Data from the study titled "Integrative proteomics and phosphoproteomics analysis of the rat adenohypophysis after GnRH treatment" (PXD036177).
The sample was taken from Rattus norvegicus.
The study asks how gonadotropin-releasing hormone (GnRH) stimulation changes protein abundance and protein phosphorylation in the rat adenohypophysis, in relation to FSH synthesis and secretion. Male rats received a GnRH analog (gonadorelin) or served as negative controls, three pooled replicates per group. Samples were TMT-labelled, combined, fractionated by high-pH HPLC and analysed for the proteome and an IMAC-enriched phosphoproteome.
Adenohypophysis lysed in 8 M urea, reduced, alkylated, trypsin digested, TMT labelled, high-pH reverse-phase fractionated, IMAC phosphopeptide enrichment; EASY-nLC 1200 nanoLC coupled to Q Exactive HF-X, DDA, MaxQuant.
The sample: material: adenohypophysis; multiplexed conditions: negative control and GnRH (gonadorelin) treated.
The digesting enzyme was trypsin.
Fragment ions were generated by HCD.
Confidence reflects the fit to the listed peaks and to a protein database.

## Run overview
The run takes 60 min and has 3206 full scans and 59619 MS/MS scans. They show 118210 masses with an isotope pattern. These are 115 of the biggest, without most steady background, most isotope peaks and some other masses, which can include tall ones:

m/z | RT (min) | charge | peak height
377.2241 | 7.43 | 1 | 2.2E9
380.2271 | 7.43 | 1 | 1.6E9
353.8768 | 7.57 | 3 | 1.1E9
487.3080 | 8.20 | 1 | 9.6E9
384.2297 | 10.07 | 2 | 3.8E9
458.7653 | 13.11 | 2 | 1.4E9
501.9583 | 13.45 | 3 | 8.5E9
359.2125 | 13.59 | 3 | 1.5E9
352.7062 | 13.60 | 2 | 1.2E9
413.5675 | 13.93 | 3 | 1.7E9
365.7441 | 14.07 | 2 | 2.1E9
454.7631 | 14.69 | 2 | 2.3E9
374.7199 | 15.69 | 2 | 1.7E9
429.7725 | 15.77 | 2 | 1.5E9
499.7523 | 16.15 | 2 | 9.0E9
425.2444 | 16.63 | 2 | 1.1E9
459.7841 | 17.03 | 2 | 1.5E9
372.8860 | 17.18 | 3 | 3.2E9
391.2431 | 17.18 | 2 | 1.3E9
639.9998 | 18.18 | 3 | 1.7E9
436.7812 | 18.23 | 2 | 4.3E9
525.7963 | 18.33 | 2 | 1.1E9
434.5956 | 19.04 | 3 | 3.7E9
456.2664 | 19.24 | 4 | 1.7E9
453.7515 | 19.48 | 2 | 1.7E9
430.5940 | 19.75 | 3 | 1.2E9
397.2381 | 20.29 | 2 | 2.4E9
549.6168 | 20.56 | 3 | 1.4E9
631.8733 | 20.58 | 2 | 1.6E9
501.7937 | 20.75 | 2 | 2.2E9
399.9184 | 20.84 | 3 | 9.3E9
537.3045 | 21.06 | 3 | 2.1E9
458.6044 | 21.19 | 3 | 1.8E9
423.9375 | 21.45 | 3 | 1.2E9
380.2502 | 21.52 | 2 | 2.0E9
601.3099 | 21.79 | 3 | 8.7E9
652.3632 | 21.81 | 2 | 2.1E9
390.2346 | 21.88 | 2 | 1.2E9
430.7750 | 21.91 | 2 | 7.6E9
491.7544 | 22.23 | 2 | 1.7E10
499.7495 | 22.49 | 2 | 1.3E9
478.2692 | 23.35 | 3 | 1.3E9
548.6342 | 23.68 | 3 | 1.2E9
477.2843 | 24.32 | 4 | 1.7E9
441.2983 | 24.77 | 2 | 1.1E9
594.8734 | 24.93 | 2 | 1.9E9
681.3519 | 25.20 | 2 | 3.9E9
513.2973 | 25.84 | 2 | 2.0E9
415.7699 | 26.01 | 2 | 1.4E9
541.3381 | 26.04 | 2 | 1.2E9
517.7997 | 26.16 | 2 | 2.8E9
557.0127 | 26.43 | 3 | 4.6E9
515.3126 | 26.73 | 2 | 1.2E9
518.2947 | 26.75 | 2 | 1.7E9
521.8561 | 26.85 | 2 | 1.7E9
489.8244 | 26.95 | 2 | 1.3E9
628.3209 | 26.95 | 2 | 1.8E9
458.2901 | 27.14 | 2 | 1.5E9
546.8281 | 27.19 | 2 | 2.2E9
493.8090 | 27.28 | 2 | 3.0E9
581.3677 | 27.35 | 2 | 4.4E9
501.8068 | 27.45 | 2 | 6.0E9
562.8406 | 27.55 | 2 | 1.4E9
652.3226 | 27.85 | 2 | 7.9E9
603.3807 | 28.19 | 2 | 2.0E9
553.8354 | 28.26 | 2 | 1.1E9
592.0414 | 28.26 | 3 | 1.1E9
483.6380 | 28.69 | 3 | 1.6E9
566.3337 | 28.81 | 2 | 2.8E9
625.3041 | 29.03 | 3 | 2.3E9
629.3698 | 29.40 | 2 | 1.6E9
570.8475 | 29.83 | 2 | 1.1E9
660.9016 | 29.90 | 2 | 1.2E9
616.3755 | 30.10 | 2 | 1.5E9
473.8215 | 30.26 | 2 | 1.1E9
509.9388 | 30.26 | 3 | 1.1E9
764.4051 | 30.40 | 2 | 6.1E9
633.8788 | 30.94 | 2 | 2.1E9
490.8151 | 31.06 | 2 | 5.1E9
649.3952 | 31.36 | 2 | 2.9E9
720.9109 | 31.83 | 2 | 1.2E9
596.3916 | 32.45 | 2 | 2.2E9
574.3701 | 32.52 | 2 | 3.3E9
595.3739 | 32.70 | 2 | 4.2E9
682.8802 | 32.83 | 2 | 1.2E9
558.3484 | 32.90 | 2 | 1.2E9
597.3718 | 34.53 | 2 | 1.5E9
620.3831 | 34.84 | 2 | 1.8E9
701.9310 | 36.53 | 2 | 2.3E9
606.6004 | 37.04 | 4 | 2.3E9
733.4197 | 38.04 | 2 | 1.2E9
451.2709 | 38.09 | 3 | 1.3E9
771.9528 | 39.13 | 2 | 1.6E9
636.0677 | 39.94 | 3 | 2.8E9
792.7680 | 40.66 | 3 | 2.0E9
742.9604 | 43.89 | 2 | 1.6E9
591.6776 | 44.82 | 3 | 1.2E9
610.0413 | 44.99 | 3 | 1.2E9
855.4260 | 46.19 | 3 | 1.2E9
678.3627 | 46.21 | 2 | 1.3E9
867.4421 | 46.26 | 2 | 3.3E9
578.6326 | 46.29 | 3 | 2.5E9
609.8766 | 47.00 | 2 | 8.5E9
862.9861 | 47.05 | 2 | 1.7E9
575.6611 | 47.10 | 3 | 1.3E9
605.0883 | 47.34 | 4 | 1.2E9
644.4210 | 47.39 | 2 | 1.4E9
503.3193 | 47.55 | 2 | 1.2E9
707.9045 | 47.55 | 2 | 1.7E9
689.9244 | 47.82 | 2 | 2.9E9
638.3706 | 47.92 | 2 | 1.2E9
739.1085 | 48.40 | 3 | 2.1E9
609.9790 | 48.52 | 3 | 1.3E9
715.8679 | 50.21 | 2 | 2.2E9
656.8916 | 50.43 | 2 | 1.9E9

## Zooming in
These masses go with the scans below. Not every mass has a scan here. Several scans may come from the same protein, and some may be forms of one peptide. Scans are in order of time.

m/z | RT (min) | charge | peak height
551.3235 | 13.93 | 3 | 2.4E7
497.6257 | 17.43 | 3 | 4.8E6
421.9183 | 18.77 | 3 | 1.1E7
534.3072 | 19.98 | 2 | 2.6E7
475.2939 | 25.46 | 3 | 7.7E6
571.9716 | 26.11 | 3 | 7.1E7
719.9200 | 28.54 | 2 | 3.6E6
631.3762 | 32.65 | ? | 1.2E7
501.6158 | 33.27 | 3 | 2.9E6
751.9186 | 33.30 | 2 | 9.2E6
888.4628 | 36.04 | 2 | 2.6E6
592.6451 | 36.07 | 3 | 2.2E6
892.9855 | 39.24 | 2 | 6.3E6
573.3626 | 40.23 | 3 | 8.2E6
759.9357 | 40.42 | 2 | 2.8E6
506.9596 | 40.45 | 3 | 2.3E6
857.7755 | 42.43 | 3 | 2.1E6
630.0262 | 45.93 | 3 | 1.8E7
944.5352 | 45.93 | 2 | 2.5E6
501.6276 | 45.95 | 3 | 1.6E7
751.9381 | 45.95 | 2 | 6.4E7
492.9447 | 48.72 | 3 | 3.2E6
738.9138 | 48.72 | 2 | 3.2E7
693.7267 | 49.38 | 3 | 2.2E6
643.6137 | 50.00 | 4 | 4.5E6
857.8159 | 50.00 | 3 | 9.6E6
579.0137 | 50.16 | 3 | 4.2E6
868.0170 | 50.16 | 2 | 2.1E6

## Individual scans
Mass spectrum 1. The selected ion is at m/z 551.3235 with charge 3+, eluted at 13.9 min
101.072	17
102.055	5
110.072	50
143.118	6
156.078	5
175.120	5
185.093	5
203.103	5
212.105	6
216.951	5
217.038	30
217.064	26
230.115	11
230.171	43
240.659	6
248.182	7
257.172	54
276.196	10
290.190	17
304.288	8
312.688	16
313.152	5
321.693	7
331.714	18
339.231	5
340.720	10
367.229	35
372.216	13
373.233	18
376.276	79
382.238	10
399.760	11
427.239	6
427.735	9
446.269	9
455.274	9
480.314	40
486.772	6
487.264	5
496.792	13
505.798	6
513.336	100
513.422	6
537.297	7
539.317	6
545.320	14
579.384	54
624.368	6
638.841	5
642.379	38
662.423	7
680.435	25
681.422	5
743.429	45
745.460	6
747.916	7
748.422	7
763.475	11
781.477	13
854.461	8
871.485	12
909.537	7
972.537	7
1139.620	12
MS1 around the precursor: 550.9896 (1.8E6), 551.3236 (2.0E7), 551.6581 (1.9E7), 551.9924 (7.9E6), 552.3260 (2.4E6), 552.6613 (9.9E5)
Putative peptide: (tmt)-HLVTTQTEHK(tmt), probability 99%
Ions assigned: 513.336 -> y2; 376.276 -> y1; 579.384 -> b3; 257.172 -> y2++; 110.072 -> imm H; 743.429 -> y4; 230.171 -> whole tag; 480.314 -> b2; 642.379 -> y3; 367.229 -> b1; 680.435 -> b4; 331.714 -> b4-H2O++; 101.072 -> imm Q; 290.190 -> b3++; 312.688 -> y3-H2O++; 545.320 -> precursor-H2O+++; 496.792 -> b7-H2O++; 372.216 -> y4++; 781.477 -> b5; 1139.620 -> b8; 871.485 -> y5; 763.475 -> b5-H2O; 230.115 -> internal TQ; 340.720 -> b4++; 382.238 -> b5-H2O++; 427.735 -> y5-NH3++; 446.269 -> b6-H2O++; 455.274 -> b6++; 854.461 -> y5-NH3; 537.297 -> y7++; 909.537 -> b6; 972.537 -> y6; 662.423 -> b4-H2O; 321.693 -> y3++; 505.798 -> b7++; 624.368 -> y3-H2O; 212.105 -> internal TQ-H2O; 240.659 -> b2++; 486.772 -> y6++; 427.239 -> y5-H2O++; 203.103 -> internal TT; 185.093 -> internal TT-H2O; 339.231 -> a1; 102.055 -> imm E; 638.841 -> b9++

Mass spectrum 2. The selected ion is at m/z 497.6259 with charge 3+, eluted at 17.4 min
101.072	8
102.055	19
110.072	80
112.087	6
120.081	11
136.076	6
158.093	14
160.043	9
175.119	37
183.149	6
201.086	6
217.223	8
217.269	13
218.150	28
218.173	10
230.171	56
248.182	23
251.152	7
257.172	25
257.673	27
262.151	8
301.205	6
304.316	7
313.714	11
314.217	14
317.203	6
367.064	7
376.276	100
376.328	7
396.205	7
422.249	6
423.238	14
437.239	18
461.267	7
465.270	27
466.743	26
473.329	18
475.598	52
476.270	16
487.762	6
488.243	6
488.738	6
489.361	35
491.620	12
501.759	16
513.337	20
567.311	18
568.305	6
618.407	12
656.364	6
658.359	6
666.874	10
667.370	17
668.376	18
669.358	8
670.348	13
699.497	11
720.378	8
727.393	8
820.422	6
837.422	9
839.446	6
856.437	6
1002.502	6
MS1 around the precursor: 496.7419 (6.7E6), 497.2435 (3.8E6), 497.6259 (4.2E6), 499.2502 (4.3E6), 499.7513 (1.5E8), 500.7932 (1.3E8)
Putative peptide: (tmt)-REASAEELK(tmt), probability 90%
Ions assigned: 376.276 -> y1; 230.171 -> whole tag; 489.361 -> y2; 102.055 -> imm E; 437.239 -> b6++; 501.759 -> b7++; 618.407 -> y3; 491.620 -> precursor-H2O+++; 727.393 -> b5-NH3; 656.364 -> b4-NH3; 856.437 -> b6-NH3; 1002.502 -> b7; 112.087 -> imm R-NH3

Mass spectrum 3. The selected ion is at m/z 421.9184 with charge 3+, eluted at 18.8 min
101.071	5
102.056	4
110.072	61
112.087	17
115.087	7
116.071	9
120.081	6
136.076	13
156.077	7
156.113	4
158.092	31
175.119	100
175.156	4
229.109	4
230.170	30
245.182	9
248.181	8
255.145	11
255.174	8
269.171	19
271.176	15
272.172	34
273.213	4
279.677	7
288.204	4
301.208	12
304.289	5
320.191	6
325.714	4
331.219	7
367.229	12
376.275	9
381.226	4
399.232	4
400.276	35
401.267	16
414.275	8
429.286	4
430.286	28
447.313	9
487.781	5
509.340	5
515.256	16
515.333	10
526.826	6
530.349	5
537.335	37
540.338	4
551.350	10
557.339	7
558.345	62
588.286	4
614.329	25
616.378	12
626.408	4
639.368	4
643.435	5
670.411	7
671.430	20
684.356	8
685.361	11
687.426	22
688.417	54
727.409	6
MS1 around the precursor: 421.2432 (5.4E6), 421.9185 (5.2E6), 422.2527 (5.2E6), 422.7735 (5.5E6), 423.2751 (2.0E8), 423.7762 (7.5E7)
Putative peptide: (tmt)-AVHIVNEPR, probability 99%
Ions assigned: 175.119 -> y1; 110.072 -> imm H; 537.335 -> b3; 400.276 -> b2; 272.172 -> y2; 158.092 -> y1-NH3; 230.170 -> whole tag; 614.329 -> y5; 269.171 -> b3++; 112.087 -> imm R-NH3; 515.256 -> y4; 301.208 -> b1; 255.145 -> y2-NH3; 727.409 -> y6; 509.340 -> a3; 487.781 -> b7-H2O++; 273.213 -> a1; 325.714 -> b4++; 102.056 -> imm E

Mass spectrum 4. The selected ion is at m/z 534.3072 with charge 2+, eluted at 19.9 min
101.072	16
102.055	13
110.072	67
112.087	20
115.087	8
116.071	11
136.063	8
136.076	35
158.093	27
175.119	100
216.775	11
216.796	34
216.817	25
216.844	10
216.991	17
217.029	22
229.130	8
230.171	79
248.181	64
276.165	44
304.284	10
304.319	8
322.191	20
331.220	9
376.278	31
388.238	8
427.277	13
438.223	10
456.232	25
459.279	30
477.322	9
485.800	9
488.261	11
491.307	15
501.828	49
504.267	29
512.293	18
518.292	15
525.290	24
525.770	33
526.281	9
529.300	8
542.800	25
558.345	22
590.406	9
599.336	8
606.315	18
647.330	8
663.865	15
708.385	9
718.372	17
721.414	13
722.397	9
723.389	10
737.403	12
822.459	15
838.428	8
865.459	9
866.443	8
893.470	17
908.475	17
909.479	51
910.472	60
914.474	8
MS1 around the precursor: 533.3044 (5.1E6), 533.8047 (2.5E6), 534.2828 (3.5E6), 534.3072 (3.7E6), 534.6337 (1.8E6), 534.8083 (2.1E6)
Putative peptide: (tmt)-TLNYTAR, probability 95%
Ions assigned: 175.119 -> y1; 230.171 -> whole tag; 136.076 -> imm Y; 158.093 -> y1-NH3; 558.345 -> b3; 112.087 -> imm R-NH3; 822.459 -> b5; 721.414 -> b4; 737.403 -> y6; 331.220 -> b1; 229.130 -> y2-NH3

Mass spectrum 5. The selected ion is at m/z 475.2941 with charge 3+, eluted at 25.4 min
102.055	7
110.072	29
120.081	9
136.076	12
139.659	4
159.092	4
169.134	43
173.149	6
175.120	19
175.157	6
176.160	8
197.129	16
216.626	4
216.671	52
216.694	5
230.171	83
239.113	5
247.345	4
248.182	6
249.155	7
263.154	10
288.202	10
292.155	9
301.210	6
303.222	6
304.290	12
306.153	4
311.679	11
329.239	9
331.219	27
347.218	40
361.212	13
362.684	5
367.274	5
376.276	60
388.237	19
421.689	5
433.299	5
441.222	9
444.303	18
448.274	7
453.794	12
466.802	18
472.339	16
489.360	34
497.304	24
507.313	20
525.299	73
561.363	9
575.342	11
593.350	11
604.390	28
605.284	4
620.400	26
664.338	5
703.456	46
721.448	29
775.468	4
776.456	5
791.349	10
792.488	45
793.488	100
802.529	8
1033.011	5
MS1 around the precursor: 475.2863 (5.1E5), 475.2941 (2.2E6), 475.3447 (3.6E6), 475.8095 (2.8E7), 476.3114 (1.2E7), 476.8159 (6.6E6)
Putative peptide: (tmt)-ASHPVVDLK(tmt), probability 99%
Ions assigned: 230.171 -> whole tag; 525.299 -> b3; 376.276 -> y1; 703.456 -> y4; 489.360 -> y2; 110.072 -> imm H; 604.390 -> y3; 497.304 -> a3; 388.237 -> b2; 472.339 -> y2-NH3; 361.212 -> b5++; 311.679 -> b4++; 263.154 -> b3++; 802.529 -> y5; 301.210 -> b1

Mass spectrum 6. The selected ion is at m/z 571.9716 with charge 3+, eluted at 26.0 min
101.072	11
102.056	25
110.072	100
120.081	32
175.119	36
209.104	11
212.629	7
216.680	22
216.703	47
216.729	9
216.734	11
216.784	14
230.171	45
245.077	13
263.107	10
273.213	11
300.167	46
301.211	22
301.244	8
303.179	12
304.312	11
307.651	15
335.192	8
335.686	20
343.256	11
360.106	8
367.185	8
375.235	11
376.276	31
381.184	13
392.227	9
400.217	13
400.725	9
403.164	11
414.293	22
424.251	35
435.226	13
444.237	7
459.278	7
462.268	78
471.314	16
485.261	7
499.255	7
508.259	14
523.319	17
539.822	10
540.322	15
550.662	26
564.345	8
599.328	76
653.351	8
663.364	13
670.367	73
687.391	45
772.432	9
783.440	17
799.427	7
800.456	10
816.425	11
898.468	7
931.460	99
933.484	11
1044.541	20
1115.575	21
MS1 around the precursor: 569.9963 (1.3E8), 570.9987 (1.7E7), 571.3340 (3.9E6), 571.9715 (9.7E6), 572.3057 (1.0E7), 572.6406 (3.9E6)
Putative peptide: (tmt)-AIGTDEDLAHSSIR, probability 99%
Ions assigned: 110.072 -> imm H; 931.460 -> b7; 462.268 -> y4; 599.328 -> y5; 670.367 -> y6; 300.167 -> y5++; 687.391 -> b5; 230.171 -> whole tag; 175.119 -> y1; 102.056 -> imm E; 414.293 -> b2; 301.211 -> b1; 1115.575 -> b9; 335.686 -> y6++; 1044.541 -> b8; 783.440 -> y7; 471.314 -> b3; 245.077 -> internal DE; 816.425 -> b6; 209.104 -> internal AH; 375.235 -> y3; 273.213 -> a1; 392.227 -> y7++; 360.106 -> internal DED; 898.468 -> y8

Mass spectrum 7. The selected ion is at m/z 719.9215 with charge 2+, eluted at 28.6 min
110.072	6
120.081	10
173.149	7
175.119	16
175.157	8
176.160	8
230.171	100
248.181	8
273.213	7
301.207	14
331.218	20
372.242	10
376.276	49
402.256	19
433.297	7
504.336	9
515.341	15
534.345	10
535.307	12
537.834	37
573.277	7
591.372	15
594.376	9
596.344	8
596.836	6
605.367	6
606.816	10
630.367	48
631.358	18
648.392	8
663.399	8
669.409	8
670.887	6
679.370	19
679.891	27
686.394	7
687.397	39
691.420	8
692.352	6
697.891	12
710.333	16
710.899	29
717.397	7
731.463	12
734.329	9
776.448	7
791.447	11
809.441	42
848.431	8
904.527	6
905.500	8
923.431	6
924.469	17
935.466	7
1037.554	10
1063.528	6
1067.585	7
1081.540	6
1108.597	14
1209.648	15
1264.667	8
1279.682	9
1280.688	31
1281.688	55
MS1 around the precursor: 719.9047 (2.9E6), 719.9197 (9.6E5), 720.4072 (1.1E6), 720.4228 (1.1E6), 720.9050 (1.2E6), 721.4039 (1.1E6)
Putative peptide: (tmt)-AAYLQETGK(tmt), probability 99%
Ions assigned: 230.171 -> whole tag; 376.276 -> y1; 301.207 -> b1; 535.307 -> b3; 791.447 -> y5; 534.345 -> y3; 372.242 -> b2; 648.392 -> b4; 905.500 -> b6; 663.399 -> y4; 433.297 -> y2; 1067.585 -> y7; 776.448 -> b5; 273.213 -> a1; 904.527 -> y6

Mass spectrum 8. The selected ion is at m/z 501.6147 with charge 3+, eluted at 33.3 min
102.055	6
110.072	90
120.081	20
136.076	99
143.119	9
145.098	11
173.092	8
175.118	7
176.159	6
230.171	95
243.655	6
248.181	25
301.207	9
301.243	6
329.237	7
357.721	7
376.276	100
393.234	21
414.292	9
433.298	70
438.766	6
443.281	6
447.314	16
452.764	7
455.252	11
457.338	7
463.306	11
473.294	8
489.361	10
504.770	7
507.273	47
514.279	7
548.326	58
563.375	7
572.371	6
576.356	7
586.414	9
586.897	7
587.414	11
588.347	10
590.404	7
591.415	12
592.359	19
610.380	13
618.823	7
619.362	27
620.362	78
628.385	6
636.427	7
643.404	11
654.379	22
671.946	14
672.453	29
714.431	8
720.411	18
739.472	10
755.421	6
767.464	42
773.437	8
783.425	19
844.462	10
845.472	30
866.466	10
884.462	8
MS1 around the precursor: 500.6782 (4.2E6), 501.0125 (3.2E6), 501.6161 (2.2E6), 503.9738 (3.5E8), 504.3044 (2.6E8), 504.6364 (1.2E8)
Putative peptide: (tmt)-YNLYTADGK(tmt), probability 99%
Ions assigned: 376.276 -> y1; 136.076 -> imm Y; 230.171 -> whole tag; 620.362 -> b3; 433.298 -> y2; 548.326 -> y3; 507.273 -> b2; 619.362 -> y4; 393.234 -> b1; 783.425 -> b4; 720.411 -> y5; 145.098 -> internal TA-CO; 866.466 -> b5-H2O; 173.092 -> internal TA

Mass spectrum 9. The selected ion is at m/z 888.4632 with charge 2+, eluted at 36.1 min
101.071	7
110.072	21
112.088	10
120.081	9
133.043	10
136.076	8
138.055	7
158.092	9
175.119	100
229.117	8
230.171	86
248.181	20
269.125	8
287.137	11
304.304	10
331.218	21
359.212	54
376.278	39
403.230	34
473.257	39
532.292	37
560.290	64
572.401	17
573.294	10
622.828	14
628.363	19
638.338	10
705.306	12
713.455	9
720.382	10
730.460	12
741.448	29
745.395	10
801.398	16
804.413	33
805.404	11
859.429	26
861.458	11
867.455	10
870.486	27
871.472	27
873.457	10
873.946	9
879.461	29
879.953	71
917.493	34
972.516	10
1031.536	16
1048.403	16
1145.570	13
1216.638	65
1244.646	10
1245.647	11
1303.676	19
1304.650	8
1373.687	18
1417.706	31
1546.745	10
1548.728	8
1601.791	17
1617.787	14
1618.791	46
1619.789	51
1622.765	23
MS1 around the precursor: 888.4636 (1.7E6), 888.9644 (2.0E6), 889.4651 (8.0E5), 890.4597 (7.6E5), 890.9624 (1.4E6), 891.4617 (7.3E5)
Putative peptide: (tmt)-ENSPFINNVEVER, probability 99%
Ions assigned: 175.119 -> y1; 230.171 -> whole tag; 879.953 -> precursor-NH3++; 1216.638 -> y10; 560.290 -> b3; 359.212 -> b1; 473.257 -> b2; 532.292 -> a3; 917.493 -> b6; 403.230 -> y3; 804.413 -> b5; 1417.706 -> y12; 879.461 -> precursor-H2O++; 859.429 -> y7; 331.218 -> a1; 1303.676 -> y11; 1373.687 -> b10; 1601.791 -> b12; 1031.536 -> b7; 1145.570 -> b8; 1245.647 -> b9 isotope; 287.137 -> y2-NH3; 972.516 -> y8; 112.088 -> imm R-NH3; 745.395 -> y6; 1244.646 -> b9; 120.081 -> imm F; 158.092 -> y1-NH3; 229.117 -> internal VE

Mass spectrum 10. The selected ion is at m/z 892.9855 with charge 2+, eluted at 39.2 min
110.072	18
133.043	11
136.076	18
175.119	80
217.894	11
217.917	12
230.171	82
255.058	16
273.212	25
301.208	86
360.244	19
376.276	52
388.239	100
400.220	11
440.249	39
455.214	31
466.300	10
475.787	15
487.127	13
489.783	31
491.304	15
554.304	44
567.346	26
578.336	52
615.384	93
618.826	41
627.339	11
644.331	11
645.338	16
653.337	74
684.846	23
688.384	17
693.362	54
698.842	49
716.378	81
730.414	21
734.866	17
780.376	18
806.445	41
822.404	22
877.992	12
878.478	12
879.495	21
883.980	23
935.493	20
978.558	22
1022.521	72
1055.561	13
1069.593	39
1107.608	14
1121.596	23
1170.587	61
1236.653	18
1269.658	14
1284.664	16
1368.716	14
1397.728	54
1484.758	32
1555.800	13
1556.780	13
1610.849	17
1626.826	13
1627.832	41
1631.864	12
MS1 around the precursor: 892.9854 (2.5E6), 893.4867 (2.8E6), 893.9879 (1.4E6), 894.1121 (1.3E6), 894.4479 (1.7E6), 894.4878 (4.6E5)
Putative peptide: (tmt)-ASP(ox)SGAPLEDVVIER, probability 75%
Ions assigned: 388.239 -> b2; 615.384 -> y5; 301.208 -> b1; 230.171 -> whole tag; 716.378 -> b6; 175.119 -> y1; 1170.587 -> b10; 1397.728 -> y13; 1069.593 -> y9; 1484.758 -> y14; 455.214 -> internal PLED; 273.212 -> a1; 883.980 -> precursor-H2O++; 730.414 -> y6; 360.244 -> a2; 688.384 -> a6; 1610.849 -> b14; 645.338 -> b5; 1269.658 -> b11; 1368.716 -> b12; 1055.561 -> b9; 627.339 -> b5-H2O; 400.220 -> y3-NH3

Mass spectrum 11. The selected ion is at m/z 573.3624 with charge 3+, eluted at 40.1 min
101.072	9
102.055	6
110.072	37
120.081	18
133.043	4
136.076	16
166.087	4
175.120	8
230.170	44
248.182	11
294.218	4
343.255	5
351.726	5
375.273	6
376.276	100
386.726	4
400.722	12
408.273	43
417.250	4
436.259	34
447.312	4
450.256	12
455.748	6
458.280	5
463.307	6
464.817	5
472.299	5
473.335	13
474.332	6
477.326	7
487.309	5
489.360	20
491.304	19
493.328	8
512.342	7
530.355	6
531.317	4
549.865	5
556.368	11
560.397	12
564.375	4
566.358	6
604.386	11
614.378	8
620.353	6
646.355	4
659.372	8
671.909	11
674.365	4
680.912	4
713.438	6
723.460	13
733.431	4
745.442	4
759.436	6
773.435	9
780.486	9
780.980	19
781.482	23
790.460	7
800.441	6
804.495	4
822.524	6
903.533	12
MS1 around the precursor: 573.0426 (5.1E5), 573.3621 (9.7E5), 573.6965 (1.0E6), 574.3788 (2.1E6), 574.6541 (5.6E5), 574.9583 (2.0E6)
Putative peptide: (tmt)-K(tmt)LDLGLEDK(tmt), probability 99%
Ions assigned: 376.276 -> y1; 230.170 -> whole tag; 408.273 -> b3++; 491.304 -> y2; 903.533 -> y6; 671.909 -> b8++; 773.435 -> y5-NH3; 493.328 -> b5++; 790.460 -> y5; 620.353 -> y3; 102.055 -> imm E; 464.817 -> b4++; 549.865 -> b6++; 733.431 -> y4; 386.726 -> y5-H2O++; 294.218 -> b1++

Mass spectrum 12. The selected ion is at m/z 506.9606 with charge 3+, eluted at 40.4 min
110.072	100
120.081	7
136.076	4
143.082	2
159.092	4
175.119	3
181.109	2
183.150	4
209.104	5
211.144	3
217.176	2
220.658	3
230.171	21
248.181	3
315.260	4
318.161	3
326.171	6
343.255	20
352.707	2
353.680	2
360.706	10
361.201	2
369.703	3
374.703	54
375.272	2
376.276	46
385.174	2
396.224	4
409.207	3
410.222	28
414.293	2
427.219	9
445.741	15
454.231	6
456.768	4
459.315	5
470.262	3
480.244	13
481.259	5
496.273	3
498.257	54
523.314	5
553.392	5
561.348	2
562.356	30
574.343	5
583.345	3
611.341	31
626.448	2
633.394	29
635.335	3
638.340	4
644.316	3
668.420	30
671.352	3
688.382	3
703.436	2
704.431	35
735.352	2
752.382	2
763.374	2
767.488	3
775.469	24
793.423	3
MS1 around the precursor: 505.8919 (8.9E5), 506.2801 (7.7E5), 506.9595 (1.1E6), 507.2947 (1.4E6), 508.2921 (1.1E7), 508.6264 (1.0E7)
Putative peptide: (tmt)-IPLDVNDM(ox)K(tmt), probability 99%
Ions assigned: 376.276 -> y1; 668.420 -> b4; 230.171 -> whole tag; 343.255 -> b1; 574.343 -> y3-CH4SO; 553.392 -> b3; 523.314 -> y2; 459.315 -> y2-CH4SO; 315.260 -> a1; 638.340 -> y3; 688.382 -> y4-CH4SO; 767.488 -> b5; 752.382 -> y4; 735.352 -> y4-NH3

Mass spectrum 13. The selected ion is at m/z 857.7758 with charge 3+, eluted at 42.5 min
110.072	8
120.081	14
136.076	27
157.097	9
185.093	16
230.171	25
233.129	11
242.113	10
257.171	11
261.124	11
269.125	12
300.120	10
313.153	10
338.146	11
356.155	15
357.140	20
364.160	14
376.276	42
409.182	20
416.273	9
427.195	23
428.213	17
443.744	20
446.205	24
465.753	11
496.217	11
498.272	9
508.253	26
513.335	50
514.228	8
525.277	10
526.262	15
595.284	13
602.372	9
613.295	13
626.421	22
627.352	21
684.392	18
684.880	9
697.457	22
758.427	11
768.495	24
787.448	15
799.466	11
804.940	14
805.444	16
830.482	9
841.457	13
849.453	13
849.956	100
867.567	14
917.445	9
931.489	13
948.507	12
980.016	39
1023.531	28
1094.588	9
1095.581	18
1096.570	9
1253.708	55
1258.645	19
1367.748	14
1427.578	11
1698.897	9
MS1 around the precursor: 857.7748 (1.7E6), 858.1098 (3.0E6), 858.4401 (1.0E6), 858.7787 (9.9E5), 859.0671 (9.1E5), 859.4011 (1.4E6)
Putative peptide: GGPGSAVSPYPSFNPSSDVAALHK(tmt), probability 99%
Ions assigned: 849.956 -> y14++; 1253.708 -> y10; 513.335 -> y2; 376.276 -> y1; 980.016 -> y16++; 1023.531 -> y17++; 136.076 -> imm Y; 508.253 -> b7-H2O; 230.171 -> whole tag; 768.495 -> y5; 446.205 -> internal PSFN; 427.195 -> b6; 697.457 -> y4; 626.421 -> y3; 627.352 -> y10++; 409.182 -> b6-H2O; 185.093 -> internal SP; 526.262 -> b7; 356.155 -> b5; 867.567 -> y6; 1367.748 -> y11; 120.081 -> imm F; 613.295 -> b8; 931.489 -> y15++; 595.284 -> b8-H2O; 269.125 -> b4; 233.129 -> internal PY-CO; 257.171 -> y2++; 261.124 -> internal PY; 338.146 -> b5-H2O; 313.153 -> internal PGSA; 242.113 -> internal PGS; 1698.897 -> y14; 157.097 -> internal SP-CO; 110.072 -> imm H

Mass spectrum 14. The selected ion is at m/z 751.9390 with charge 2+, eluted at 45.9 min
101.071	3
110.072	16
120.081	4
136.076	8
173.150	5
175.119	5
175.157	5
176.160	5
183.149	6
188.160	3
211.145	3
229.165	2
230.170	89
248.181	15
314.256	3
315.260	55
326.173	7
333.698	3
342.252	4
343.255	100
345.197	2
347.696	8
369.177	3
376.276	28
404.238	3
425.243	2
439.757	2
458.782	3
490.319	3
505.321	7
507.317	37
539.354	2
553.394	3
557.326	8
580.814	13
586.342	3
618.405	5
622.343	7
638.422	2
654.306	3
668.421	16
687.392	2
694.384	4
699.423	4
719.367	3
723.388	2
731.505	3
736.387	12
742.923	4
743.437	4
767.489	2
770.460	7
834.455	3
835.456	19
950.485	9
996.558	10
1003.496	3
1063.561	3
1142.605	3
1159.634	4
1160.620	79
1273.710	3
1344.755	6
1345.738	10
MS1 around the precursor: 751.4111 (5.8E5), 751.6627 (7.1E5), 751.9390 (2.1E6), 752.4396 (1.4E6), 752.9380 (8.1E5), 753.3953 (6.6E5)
Relative to scan 12, the neutral mass is about 16.00 Da lighter. Shared peaks include that scan's b1, b3, b4, b5 and y1. Shifted by that mass: scan 12's y2 to 507.317, y3 to 622.343, y4 to 736.387.
Putative peptide: (tmt)-IPLDVNDMK(tmt), probability 99%
Ions assigned: 343.255 -> b1; 230.170 -> whole tag; 1160.620 -> y8; 315.260 -> a1; 507.317 -> y2; 376.276 -> y1; 835.456 -> y5; 668.421 -> b4; 580.814 -> y8++; 736.387 -> y4; 996.558 -> b7; 950.485 -> y6; 622.343 -> y3; 326.173 -> internal PLD; 183.149 -> internal PL-CO; 1063.561 -> y7; 211.145 -> internal PL; 654.306 -> internal PLDVND; 1142.605 -> y8-H2O; 719.367 -> y4-NH3; 553.394 -> b3; 767.489 -> b5; 425.243 -> internal PLDV

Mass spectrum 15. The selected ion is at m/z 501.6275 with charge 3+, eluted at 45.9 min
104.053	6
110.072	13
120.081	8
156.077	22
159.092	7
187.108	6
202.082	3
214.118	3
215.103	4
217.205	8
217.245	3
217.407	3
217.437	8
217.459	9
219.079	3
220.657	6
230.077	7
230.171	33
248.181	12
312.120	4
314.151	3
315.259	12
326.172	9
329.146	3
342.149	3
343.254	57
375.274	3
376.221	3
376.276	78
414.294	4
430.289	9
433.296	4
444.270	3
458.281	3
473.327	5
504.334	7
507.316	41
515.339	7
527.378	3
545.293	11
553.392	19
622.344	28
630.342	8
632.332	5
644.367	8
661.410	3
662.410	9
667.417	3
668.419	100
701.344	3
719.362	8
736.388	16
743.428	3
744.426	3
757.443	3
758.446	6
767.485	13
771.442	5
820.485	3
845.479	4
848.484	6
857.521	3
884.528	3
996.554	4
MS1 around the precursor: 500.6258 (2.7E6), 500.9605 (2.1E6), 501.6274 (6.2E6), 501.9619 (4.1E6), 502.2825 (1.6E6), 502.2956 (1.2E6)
Same neutral mass as scan 14, in a different charge state and at about the same time. Shared peaks include scan 14's b3, b4, b5, b7, y1, y2, y3 and y4.
Putative peptide: (tmt)-IPLDVNDMK(tmt), probability 99%
Ions assigned: 668.419 -> b4; 376.276 -> y1; 343.254 -> b1; 507.316 -> y2; 230.171 -> whole tag; 622.344 -> y3; 553.392 -> b3; 736.388 -> y4; 767.485 -> b5; 315.259 -> a1; 326.172 -> internal PLD; 719.362 -> y4-NH3; 230.077 -> internal ND; 104.053 -> imm M; 187.108 -> internal DV-CO; 996.554 -> b7; 215.103 -> internal DV; 202.082 -> internal ND-CO; 329.146 -> internal DVN; 214.118 -> internal VN

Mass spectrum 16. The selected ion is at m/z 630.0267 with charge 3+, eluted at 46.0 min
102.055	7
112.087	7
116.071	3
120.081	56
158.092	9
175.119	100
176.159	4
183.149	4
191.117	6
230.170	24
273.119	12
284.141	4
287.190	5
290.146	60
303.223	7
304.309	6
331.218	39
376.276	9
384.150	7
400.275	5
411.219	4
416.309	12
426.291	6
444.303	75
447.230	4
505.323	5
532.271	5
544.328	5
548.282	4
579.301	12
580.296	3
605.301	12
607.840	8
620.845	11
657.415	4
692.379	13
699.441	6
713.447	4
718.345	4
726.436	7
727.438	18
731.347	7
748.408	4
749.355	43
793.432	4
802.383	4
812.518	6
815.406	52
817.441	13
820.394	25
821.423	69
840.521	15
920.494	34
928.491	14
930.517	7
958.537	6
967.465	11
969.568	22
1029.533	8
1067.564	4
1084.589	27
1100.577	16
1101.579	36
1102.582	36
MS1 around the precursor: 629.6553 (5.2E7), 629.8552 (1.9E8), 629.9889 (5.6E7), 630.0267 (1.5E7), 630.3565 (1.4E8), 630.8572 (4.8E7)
Putative peptide: (tmt)-VQSLC(cam)LPLDQEK(tmt), probability 90%
Ions assigned: 230.170 -> whole tag; 817.441 -> b5; 376.276 -> y1; 102.055 -> imm E; 930.517 -> b6; 958.537 -> y6; 505.323 -> y2; 544.328 -> b3; 657.415 -> b4; 748.408 -> y4
Probable second peptide in the scan: (tmt)-YDALEVFAGSGTSGQR [z=3] - 175.119 -> y1; 447.230 -> y4; 548.282 -> y5; 579.301 -> b3; 605.301 -> y6; 692.379 -> b4; 749.355 -> y8; 820.394 -> y9; 821.423 -> b5; 920.494 -> b6; 967.465 -> y10; 1067.564 -> b7

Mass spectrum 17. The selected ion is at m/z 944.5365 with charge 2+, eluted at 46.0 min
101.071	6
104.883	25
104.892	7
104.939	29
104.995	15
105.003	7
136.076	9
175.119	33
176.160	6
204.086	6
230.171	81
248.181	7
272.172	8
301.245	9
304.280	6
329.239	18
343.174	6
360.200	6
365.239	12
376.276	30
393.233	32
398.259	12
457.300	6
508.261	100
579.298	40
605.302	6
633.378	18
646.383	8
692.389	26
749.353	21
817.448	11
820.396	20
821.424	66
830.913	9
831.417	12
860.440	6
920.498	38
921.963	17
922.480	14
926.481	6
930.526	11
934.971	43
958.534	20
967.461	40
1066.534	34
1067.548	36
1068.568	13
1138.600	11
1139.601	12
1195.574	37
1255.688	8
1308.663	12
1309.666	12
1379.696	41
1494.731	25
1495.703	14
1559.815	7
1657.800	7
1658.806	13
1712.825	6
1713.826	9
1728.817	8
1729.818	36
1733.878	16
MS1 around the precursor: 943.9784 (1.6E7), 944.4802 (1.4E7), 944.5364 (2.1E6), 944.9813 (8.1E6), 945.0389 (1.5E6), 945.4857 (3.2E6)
The same neutral mass as scan 16, at another charge and at about the same time. Shared peaks include scan 16's b5, b6, y1 and y6.
Putative peptide: (tmt)-VQSLC(cam)LPLDQEK(tmt), probability 90%
Ions assigned: 230.171 -> whole tag; 376.276 -> y1; 958.534 -> y6; 329.239 -> b1; 633.378 -> y3; 930.526 -> b6; 817.448 -> b5; 301.245 -> a1; 1255.688 -> b9; 1559.815 -> y11; 457.300 -> b2; 101.071 -> imm Q
Probable second peptide in the scan: (tmt)-YDALEVFAGSGTSGQR [z=2] - 175.119 -> y1; 360.200 -> y3; 508.261 -> b2; 579.298 -> b3; 605.302 -> y6; 749.353 -> y8; 820.396 -> y9; 821.424 -> b5; 920.498 -> b6; 967.461 -> y10; 1066.534 -> y11; 1138.600 -> b8; 1195.574 -> y12; 1308.663 -> y13; 1379.696 -> y14; 1712.825 -> b15

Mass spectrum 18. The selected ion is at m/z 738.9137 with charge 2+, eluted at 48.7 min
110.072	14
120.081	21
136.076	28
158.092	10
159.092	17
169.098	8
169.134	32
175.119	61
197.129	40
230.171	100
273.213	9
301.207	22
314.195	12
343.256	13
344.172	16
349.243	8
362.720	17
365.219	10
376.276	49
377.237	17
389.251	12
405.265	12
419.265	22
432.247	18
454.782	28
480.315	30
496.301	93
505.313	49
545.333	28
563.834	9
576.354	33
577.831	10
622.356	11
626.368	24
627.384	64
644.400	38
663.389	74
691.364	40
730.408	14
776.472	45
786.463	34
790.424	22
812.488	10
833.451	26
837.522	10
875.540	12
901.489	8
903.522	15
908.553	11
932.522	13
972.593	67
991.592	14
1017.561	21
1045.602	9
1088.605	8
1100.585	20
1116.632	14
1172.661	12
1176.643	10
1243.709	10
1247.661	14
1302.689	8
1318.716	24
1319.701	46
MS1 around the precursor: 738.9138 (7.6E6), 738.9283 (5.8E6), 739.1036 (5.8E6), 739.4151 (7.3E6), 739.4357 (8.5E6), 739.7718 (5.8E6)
Putative peptide: (tmt)-FQADVLNVWR, probability 99%
Ions assigned: 230.171 -> whole tag; 175.119 -> y1; 691.364 -> b4; 786.463 -> y6; 790.424 -> b5; 120.081 -> imm F; 1017.561 -> b7; 1100.585 -> y9; 377.237 -> b1; 159.092 -> imm W; 344.172 -> y2-NH3; 903.522 -> b6; 730.408 -> precursor-NH3++; 1116.632 -> b8; 158.092 -> y1-NH3; 1302.689 -> b9; 349.243 -> a1; 901.489 -> y7
Probable second peptide in the scan: (tmt)-IHFPLATYAPVISAEK(tmt) [z=3] - 376.276 -> y1; 480.315 -> b2; 576.354 -> y3; 627.384 -> b3; 663.389 -> y4; 776.472 -> y5; 837.522 -> b5; 875.540 -> y6; 908.553 -> b6; 972.593 -> y7; 1172.661 -> b8; 1243.709 -> b9

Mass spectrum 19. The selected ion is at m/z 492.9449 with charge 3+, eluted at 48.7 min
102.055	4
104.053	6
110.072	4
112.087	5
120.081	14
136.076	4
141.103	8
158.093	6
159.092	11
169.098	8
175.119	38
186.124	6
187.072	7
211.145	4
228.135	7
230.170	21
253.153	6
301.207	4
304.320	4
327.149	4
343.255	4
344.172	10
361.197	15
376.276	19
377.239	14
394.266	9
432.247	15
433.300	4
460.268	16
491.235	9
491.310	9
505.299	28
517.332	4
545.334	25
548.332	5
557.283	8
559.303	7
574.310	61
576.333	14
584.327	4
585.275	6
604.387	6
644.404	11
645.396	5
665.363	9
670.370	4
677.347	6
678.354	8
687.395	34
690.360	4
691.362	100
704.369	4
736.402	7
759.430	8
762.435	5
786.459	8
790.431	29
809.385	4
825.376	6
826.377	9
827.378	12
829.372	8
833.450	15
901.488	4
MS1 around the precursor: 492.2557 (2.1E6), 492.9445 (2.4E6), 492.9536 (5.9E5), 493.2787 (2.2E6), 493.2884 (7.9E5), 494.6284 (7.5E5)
The same neutral mass as scan 18, in a different charge state and at about the same time. Shared peaks include that scan's b1, b4, b5, y1, y6 and y7.
Putative peptide: (tmt)-FQADVLNVWR, probability 99%
Ions assigned: 691.362 -> b4; 574.310 -> y4; 175.119 -> y1; 687.395 -> y5; 790.431 -> b5; 505.299 -> b2; 230.170 -> whole tag; 460.268 -> y3; 361.197 -> y2; 576.333 -> b3; 120.081 -> imm F; 377.239 -> b1; 159.092 -> imm W; 344.172 -> y2-NH3; 786.459 -> y6; 557.283 -> y4-NH3; 187.072 -> internal AD; 228.135 -> internal LN; 559.303 -> b3-NH3; 158.093 -> y1-NH3; 762.435 -> a5; 112.087 -> imm R-NH3; 901.488 -> y7; 670.370 -> y5-NH3

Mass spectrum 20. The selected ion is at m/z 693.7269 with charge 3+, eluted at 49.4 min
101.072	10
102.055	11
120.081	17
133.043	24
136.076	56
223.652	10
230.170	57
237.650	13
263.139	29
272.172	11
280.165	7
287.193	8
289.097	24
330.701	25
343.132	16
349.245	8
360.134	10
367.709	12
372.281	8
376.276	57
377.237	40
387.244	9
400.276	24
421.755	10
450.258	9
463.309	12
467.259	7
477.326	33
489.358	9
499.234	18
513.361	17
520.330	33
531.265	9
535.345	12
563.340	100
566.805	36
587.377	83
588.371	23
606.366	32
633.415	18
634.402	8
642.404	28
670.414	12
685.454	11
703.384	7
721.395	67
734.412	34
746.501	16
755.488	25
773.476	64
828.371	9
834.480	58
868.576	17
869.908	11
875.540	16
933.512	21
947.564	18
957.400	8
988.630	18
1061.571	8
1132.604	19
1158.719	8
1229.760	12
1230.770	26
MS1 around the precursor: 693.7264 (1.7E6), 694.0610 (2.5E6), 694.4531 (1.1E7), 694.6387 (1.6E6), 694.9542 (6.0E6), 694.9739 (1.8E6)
Putative peptide: (tmt)-YGIPLC(cam)QAILDETK(tmt), probability 99%
Ions assigned: 563.340 -> b3; 721.395 -> y4; 773.476 -> b5; 834.480 -> y5; 376.276 -> y1; 230.170 -> whole tag; 136.076 -> imm Y; 477.326 -> y2; 606.366 -> y3; 133.043 -> imm C(cam); 933.512 -> b6; 1132.604 -> b8; 499.234 -> internal PLC(cam)Q; 947.564 -> y6; 535.345 -> a3; 102.055 -> imm E; 101.072 -> imm Q; 360.134 -> internal C(cam)QA; 450.258 -> b2; 1061.571 -> b7; 703.384 -> y4-H2O
Probable second peptide in the scan: (tmt)-GIIELLGSK(tmt) [z=2] - 400.276 -> b2; 463.309 -> y2; 513.361 -> b3; 520.330 -> y3; 633.415 -> y4; 642.404 -> b4; 746.501 -> y5; 755.488 -> b5; 868.576 -> b6; 875.540 -> y6; 988.630 -> y7

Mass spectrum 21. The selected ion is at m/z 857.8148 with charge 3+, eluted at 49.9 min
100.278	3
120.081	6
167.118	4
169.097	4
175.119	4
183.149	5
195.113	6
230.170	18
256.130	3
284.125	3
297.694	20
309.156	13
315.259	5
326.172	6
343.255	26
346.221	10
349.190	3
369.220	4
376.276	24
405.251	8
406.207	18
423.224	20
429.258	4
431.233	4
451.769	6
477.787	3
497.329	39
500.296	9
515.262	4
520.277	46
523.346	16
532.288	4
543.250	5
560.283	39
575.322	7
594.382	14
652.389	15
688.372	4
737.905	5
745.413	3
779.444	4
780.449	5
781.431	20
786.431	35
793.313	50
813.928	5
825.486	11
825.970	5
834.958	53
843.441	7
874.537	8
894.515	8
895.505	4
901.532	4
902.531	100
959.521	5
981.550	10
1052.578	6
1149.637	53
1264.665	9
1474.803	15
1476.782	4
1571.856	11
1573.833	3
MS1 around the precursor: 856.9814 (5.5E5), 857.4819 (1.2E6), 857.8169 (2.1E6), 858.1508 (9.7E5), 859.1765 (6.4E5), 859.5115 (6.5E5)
Putative peptide: (tmt)-LPGPPPNPPPIDPASLEEFK(tmt) selected as M+1, probability 99%
Ions assigned: 902.531 -> b7; 1149.637 -> y8; 834.958 -> y13++; 520.277 -> internal PPPID; 560.283 -> internal PGPPPN; 497.329 -> b3; 786.431 -> y12++; 343.255 -> b1; 376.276 -> y1; 423.224 -> internal PPID; 781.431 -> y4; 406.207 -> internal PPPN; 230.170 -> whole tag; 523.346 -> y2; 652.389 -> y3; 1474.803 -> y11; 594.382 -> b4; 309.156 -> internal PPN; 1571.856 -> y12; 981.550 -> y6; 1264.665 -> y9; 894.515 -> y5; 874.537 -> a7; 405.251 -> internal PPPI; 575.322 -> y8++; 195.113 -> internal PP; 1052.578 -> y7; 120.081 -> imm F; 326.172 -> internal PID; 737.905 -> y11++; 315.259 -> a1; 167.118 -> internal PP-CO; 169.097 -> internal PA; 256.130 -> internal PAS; 349.190 -> internal PGPP; 284.125 -> internal DPA

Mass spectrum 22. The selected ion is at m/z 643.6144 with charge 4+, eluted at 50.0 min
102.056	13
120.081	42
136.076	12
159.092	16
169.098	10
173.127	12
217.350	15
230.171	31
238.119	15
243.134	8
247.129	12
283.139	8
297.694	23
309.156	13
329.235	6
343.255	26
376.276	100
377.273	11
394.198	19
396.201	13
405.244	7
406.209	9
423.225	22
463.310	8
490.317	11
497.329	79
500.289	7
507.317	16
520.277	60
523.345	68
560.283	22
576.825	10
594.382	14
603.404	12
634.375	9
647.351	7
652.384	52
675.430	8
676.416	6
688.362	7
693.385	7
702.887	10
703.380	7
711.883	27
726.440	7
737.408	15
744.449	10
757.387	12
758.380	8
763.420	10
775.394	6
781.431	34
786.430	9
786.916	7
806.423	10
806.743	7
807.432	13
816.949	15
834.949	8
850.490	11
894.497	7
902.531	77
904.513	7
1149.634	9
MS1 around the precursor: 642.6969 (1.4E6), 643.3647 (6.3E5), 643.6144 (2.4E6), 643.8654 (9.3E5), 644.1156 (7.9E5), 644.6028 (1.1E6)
Putative peptide: (tmt)-LPGPPPNPPPIDPASLEEFK(tmt) selected as M+1, probability 99%
Ions assigned: 376.276 -> y1; 497.329 -> b3; 902.531 -> b7; 523.345 -> y2; 520.277 -> internal PPPID; 652.384 -> y3; 120.081 -> imm F; 781.431 -> y4; 230.171 -> whole tag; 343.255 -> b1; 423.225 -> internal PPID; 560.283 -> internal PGPPPN; 594.382 -> b4; 309.156 -> internal PPN; 102.056 -> imm E; 169.098 -> internal PA; 763.420 -> y4-H2O; 634.375 -> y3-H2O; 406.209 -> internal PPPN; 1149.634 -> y8; 786.430 -> y12++; 834.949 -> y13++; 243.134 -> internal LE

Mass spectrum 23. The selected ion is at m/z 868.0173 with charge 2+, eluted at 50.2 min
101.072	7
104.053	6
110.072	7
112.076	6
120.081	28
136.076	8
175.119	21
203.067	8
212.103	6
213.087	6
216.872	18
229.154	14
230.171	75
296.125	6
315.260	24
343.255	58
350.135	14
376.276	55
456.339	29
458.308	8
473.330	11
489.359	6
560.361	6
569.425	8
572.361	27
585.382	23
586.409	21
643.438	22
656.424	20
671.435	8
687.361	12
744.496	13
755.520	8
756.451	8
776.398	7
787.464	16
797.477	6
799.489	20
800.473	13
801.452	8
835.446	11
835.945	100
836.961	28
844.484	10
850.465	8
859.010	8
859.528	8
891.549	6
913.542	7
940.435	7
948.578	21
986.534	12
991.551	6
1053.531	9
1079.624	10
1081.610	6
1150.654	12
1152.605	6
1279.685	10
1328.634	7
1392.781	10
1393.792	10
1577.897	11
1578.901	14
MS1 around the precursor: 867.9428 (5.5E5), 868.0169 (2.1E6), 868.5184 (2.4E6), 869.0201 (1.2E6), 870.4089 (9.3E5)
Putative peptide: (tmt)-IIEAMGFTGPLK(tmt), probability 99%
Ions assigned: 230.171 -> whole tag; 343.255 -> b1; 376.276 -> y1; 456.339 -> b2; 120.081 -> imm F; 315.260 -> a1; 585.382 -> b3; 643.438 -> y4; 586.409 -> y3; 948.578 -> y7; 656.424 -> b4; 787.464 -> b5; 744.496 -> y5; 1150.654 -> y9; 1393.792 -> y11 isotope; 1392.781 -> y11; 1079.624 -> y8; 1279.685 -> y10; 844.484 -> b6; 859.010 -> precursor-H2O++; 991.551 -> b7; 489.359 -> y2; 891.549 -> y6; 104.053 -> imm M

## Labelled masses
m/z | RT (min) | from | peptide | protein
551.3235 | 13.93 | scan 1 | (tmt)-HLVTTQTEHK(tmt) | Nfs1
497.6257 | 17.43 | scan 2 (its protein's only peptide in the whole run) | (tmt)-REASAEELK(tmt) | Dnajc11 (rests on one peptide)
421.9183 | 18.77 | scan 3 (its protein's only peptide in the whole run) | (tmt)-AVHIVNEPR | Ttpal (rests on one peptide)
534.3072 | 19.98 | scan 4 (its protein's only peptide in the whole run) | (tmt)-TLNYTAR | Polr2d (rests on one peptide)
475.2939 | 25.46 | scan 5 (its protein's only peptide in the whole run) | (tmt)-ASHPVVDLK(tmt) | Il6st (rests on one peptide)
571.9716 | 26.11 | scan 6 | (tmt)-AIGTDEDLAHSSIR | Nfs1
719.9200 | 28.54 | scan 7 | (tmt)-AAYLQETGK(tmt) | Anxa1
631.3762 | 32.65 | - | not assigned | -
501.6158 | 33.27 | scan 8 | (tmt)-YNLYTADGK(tmt) | Ascc1
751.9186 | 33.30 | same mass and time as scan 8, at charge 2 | (tmt)-YNLYTADGK(tmt) | Ascc1
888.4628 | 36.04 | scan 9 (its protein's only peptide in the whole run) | (tmt)-ENSPFINNVEVER | Slc12a7 (rests on one peptide)
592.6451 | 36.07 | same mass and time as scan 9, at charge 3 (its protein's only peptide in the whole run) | (tmt)-ENSPFINNVEVER | Slc12a7 (rests on one peptide)
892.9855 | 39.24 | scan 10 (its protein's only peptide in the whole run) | (tmt)-ASP(ox)SGAPLEDVVIER (uncertain) | Fkbp10, if the peptide is right (rests on one peptide)
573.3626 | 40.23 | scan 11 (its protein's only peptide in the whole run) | (tmt)-K(tmt)LDLGLEDK(tmt) | Xrcc1 (rests on one peptide)
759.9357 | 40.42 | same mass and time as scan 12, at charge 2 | (tmt)-IPLDVNDM(ox)K(tmt) | Nfs1
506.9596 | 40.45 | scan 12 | (tmt)-IPLDVNDM(ox)K(tmt) | Nfs1
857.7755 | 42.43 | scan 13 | GGPGSAVSPYPSFNPSSDVAALHK(tmt) | Anxa1
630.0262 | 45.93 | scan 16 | (tmt)-VQSLC(cam)LPLDQEK(tmt) | Plvap
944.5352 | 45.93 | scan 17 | (tmt)-VQSLC(cam)LPLDQEK(tmt) | Plvap
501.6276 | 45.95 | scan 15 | (tmt)-IPLDVNDMK(tmt) | Nfs1
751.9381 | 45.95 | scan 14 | (tmt)-IPLDVNDMK(tmt) | Nfs1
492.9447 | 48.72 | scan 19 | (tmt)-FQADVLNVWR | Plvap
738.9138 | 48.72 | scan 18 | (tmt)-FQADVLNVWR | Plvap
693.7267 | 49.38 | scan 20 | (tmt)-YGIPLC(cam)QAILDETK(tmt) | Anxa1
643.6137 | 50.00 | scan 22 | (tmt)-LPGPPPNPPPIDPASLEEFK(tmt) selected as M+1 | Plvap
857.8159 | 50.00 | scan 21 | (tmt)-LPGPPPNPPPIDPASLEEFK(tmt) selected as M+1 | Plvap
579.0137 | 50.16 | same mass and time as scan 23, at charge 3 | (tmt)-IIEAMGFTGPLK(tmt) | Uqcc1
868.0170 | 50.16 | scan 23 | (tmt)-IIEAMGFTGPLK(tmt) | Uqcc1

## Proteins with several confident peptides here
- Scans 1, 6, 12, 14 and 15: 3 peptides of Cysteine desulfurase (Nfs1, Q99P39). These scans cover residues 142-151, 234-242 and 388-401 of its 451 residues.
- Scans 7, 13 and 20: 3 peptides of Annexin A1 (Anxa1, P07150). These scans cover residues 30-53, 82-90 and 319-332 of its 346 residues.
- Scans 16, 17, 18, 19, 21 and 22: 3 peptides of Plasmalemma vesicle-associated protein (Plvap, Q9WV78). These scans cover residues 220-241 and 399-418 of its 438 residues.